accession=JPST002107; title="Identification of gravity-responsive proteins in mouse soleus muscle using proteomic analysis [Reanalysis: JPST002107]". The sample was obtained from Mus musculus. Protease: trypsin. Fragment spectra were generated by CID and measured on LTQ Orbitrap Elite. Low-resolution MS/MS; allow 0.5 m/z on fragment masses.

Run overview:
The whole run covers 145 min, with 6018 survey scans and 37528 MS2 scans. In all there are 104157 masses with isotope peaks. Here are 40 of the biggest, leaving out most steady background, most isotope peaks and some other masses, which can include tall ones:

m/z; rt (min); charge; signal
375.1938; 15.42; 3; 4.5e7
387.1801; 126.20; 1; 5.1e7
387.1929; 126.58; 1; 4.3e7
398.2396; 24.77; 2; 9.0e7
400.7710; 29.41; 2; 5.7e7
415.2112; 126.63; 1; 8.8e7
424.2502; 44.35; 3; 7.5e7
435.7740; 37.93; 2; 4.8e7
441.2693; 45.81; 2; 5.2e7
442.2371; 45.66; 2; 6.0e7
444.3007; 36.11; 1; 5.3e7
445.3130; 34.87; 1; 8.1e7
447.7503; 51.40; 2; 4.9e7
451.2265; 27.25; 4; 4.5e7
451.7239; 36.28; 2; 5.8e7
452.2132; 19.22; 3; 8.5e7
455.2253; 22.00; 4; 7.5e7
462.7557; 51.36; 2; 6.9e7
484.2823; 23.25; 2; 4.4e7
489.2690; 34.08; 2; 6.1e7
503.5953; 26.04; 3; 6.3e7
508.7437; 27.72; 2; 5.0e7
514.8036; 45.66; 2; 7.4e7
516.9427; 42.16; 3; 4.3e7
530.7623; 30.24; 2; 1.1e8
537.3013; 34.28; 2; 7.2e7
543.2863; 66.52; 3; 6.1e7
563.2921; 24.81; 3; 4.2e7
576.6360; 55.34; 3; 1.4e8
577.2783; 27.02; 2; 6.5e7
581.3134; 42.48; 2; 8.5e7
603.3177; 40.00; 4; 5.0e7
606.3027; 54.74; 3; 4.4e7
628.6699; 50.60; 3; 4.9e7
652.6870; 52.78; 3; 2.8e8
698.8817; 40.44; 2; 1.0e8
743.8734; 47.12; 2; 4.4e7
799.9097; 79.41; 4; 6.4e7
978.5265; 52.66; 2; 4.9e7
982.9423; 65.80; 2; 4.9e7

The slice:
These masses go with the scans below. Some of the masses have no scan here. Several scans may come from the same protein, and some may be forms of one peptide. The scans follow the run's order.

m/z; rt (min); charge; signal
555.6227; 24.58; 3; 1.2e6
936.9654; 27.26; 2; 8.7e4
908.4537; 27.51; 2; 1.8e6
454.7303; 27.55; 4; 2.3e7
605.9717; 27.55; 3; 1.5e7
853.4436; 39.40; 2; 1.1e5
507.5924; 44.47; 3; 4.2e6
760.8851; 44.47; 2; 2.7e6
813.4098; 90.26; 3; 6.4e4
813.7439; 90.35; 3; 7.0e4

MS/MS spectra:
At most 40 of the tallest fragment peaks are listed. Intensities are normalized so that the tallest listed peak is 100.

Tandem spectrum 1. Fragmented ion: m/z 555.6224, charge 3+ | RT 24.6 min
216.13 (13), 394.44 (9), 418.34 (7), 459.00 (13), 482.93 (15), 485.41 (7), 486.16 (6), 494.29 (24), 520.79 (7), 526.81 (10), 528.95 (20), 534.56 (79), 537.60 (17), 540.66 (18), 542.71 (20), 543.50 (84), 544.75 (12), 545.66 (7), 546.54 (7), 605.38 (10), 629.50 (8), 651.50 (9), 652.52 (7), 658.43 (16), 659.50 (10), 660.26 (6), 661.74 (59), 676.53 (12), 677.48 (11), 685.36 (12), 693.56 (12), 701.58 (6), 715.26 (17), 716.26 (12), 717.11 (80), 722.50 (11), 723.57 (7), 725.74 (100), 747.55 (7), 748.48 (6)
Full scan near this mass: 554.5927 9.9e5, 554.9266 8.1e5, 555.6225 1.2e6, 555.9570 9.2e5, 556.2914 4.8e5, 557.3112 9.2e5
Peaks accounted for: 651.50 [y5], 722.50 [y6], 418.34 [y7++], 482.93 [y8++], 540.66 [y9++], 661.74 [y11++], 725.74 [y12++], 526.81 [y13+++], 216.13 [b2], 701.58 [b6]
Possible peptides:
1. SKQLEDELATM(+15.99)QKK	confident

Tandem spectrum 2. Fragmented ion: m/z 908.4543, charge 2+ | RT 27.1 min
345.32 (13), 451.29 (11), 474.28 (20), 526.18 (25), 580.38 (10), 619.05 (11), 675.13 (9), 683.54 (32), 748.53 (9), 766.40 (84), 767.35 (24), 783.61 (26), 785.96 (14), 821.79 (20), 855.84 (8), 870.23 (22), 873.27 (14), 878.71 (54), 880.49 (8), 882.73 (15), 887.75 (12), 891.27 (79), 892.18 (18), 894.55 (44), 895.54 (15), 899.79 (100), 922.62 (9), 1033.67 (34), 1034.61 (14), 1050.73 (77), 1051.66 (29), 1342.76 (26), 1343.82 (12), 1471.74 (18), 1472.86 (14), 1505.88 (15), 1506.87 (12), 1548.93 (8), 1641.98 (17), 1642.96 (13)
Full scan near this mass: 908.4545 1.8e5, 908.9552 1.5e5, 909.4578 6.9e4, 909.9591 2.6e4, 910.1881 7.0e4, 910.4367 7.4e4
Peaks accounted for: 345.32 [y3], 474.28 [y4], 894.55 [y7], 1050.73 [y8], 619.05 [y10++], 683.54 [y11++], 783.61 [y13++], 451.29 [b4], 580.38 [b5], 922.62 [b8], 1342.76 [b11], 1471.74 [b12], 785.96 [b13++], 1641.98 [b14], 526.18 [y8++ or b9++], 766.40 [y6 or b7], 1033.67 [b9-NH3 or y8-NH3], 899.79 [precursor-H2O++], 895.54 [y7 isotope], 1051.66 [y8 isotope], 1343.82 [b11 isotope], 1472.86 [b12 isotope], 1642.96 [b14 isotope]
Possible peptides:
1. HIAEEADRKYEEVAR	confident

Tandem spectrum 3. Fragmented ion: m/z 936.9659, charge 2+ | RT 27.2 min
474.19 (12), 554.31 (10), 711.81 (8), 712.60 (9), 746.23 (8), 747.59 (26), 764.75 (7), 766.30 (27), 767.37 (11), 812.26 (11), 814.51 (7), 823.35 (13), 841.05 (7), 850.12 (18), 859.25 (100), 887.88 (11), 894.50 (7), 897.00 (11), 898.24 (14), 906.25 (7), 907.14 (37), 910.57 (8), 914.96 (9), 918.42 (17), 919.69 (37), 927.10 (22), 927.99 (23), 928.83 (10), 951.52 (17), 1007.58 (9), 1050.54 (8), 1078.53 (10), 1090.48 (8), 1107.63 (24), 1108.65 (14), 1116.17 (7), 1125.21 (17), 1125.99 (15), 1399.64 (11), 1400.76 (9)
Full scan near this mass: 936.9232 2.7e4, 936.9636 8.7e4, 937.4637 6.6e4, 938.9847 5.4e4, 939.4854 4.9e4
Peaks accounted for: nothing assigned
Possible peptides: none found

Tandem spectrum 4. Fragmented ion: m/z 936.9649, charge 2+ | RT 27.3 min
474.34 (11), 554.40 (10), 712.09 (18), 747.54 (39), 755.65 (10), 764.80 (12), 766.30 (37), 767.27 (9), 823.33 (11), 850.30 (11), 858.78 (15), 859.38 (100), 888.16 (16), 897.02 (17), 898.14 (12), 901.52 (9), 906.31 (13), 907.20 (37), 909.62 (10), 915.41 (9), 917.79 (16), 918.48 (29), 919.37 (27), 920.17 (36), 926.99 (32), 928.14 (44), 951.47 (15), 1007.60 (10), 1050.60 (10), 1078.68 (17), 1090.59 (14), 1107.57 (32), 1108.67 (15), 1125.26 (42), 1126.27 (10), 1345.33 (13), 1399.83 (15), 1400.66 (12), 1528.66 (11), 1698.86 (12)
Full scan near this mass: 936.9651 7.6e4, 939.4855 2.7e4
Peaks accounted for: nothing assigned
Possible peptides: no reliable match

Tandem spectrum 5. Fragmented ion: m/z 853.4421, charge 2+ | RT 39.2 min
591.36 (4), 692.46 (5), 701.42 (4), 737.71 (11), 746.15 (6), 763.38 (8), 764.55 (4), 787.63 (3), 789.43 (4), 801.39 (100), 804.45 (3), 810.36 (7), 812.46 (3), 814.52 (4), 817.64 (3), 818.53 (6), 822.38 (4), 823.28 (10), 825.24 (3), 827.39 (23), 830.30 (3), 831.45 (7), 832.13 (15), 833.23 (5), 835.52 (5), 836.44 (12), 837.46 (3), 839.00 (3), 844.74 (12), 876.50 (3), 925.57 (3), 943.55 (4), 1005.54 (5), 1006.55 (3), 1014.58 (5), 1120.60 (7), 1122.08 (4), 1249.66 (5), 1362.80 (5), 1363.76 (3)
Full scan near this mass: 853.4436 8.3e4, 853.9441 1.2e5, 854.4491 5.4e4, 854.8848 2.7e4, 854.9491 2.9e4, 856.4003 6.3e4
Against scan 1, this peptide measures about 41.02 Da heavier. Recurring here: that scan's b6. Moved by the same mass: scan 1's y5 to 692.46, y6 to 763.38.
Peaks accounted for: 591.36 [y4], 692.46 [y5], 763.38 [y6], 876.50 [y7], 1005.54 [y8], 1120.60 [y9], 1249.66 [y10], 1362.80 [y11], 701.42 [b6], 830.30 [b7], 943.55 [b8], 1014.58 [b9], 801.39 [y13-H2O++], 812.46 [b7-H2O], 925.57 [b8-H2O], 844.74 [precursor-H2O++], 764.55 [y6 isotope], 1006.55 [y8 isotope], 1363.76 [y11 isotope]
Possible peptides:
1. SKQLEDELATMQK(+57.02)K	possible
2. SKQLEDELATM(+57.02)QKK	unlikely

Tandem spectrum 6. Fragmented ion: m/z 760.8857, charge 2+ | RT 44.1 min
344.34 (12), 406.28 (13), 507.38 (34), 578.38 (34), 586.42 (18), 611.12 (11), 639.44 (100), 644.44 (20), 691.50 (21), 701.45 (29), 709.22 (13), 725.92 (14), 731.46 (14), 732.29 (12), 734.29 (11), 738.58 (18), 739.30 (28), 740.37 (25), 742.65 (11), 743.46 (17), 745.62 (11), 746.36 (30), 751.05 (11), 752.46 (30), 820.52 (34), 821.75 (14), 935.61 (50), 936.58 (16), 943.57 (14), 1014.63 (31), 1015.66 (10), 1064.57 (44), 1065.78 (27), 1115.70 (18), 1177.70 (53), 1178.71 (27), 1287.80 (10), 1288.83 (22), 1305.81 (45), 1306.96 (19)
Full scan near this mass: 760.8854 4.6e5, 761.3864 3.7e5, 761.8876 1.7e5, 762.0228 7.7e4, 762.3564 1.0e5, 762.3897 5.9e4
Relative to scan 1, this peptide measures about 144.09 Da lighter. Shared peaks include scan 1's b6. Moved by the same mass: scan 1's y5 to 507.38 (y4 here), y6 to 578.38 (y5 here).
Peaks accounted for: 406.28 [y3], 507.38 [y4], 578.38 [y5], 691.50 [y6], 820.52 [y7], 935.61 [y8], 1064.57 [y9], 1177.70 [y10], 1305.81 [y11], 344.34 [b3], 586.42 [b5], 701.45 [b6], 943.57 [b8], 1014.63 [b9], 1115.70 [b10], 1287.80 [y11-H2O], 644.44 [y11-H2O++], 936.58 [y8 isotope], 1015.66 [b9 isotope], 1178.71 [y10 isotope], 1306.96 [y11 isotope]
Possible peptides:
1. SKQLEDELATMQK	confident

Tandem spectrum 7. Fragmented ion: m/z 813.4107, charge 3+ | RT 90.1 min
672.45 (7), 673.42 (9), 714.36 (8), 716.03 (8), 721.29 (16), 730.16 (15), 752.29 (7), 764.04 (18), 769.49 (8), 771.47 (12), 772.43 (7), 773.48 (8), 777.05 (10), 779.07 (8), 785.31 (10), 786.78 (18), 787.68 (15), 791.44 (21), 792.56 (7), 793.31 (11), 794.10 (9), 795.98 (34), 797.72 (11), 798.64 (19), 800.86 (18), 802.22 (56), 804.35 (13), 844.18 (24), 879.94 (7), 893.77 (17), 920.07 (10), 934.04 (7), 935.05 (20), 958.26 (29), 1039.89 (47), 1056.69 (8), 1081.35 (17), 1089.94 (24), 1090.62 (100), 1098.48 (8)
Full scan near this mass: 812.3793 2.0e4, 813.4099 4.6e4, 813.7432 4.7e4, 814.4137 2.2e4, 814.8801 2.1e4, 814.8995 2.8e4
Peaks accounted for: 672.45 [y6], 771.47 [y7], 1056.69 [y10], 730.16 [y13++], 786.78 [y14++], 844.18 [y15++], 893.77 [y16++], 958.26 [y17++], 1039.89 [y18++], 752.29 [b6], 1089.94 [b19++ or y19++], 772.43 [y7 isotope]
Possible peptides:
1. MQTYEVDLNKC(+57.02)GPMVLDALIK	confident

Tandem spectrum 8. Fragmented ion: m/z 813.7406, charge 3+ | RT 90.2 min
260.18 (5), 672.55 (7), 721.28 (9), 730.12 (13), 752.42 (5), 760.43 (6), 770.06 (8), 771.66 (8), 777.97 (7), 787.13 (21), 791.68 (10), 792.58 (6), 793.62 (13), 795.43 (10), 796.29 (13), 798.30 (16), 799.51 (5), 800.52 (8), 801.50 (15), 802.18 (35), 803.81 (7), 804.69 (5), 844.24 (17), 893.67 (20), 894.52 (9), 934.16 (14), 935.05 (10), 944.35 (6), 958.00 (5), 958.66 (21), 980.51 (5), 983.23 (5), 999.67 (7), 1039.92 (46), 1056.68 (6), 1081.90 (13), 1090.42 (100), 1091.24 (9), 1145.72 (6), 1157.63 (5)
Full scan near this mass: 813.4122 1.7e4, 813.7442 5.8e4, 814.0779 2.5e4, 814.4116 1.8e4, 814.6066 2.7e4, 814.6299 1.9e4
Against scan 7, the neutral mass is about 0.99 Da heavier. Recurring here: that scan's b6, y6, y7, y10, y14++, y15++, y17++ and y18++.
Peaks accounted for: 672.55 [y6], 771.66 [y7], 999.67 [y9], 1056.68 [y10], 787.13 [y14++], 844.24 [y15++], 958.66 [y17++], 1039.92 [y18++], 752.42 [b6], 980.51 [b8], 777.97 [y14-H2O++], 1145.72 [y20-H2O++], 760.43 [b13-H2O++], 721.28 [b12++ or y13-H2O++], 1090.42 [b19++ or y19++]
Possible peptides:
1. MQTYEVDLN(+0.98)KC(+57.02)GPMVLDALIK	probable
2. MQTYEVDLNKC(+57.02)GPMVLDALIK picked at isotope +1	unlikely

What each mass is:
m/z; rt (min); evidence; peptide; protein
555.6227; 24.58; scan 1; SKQLEDELATM(+15.99)QKK; Tpm3
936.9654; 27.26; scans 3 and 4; unlabelled; -
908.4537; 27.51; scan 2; HIAEEADRKYEEVAR; Tpm3
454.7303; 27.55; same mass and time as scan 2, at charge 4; HIAEEADRKYEEVAR; Tpm3
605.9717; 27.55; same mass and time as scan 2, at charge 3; HIAEEADRKYEEVAR; Tpm3
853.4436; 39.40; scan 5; SKQLEDELATMQK(+57.02)K (uncertain); Tpm3, if the peptide is right
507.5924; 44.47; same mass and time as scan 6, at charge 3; SKQLEDELATMQK; Tpm3
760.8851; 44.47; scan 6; SKQLEDELATMQK; Tpm3
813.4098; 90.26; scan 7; MQTYEVDLNKC(+57.02)GPMVLDALIK; Sdhb
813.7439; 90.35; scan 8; MQTYEVDLN(+0.98)KC(+57.02)GPMVLDALIK; Sdhb

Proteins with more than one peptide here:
- Scans 1, 2 and 6: 3 peptides of Tropomyosin alpha-3 chain (Tpm3, P21107). These scans cover residues 37-50 and 154-168 of its 285 residues. Scan 5 may belong here too.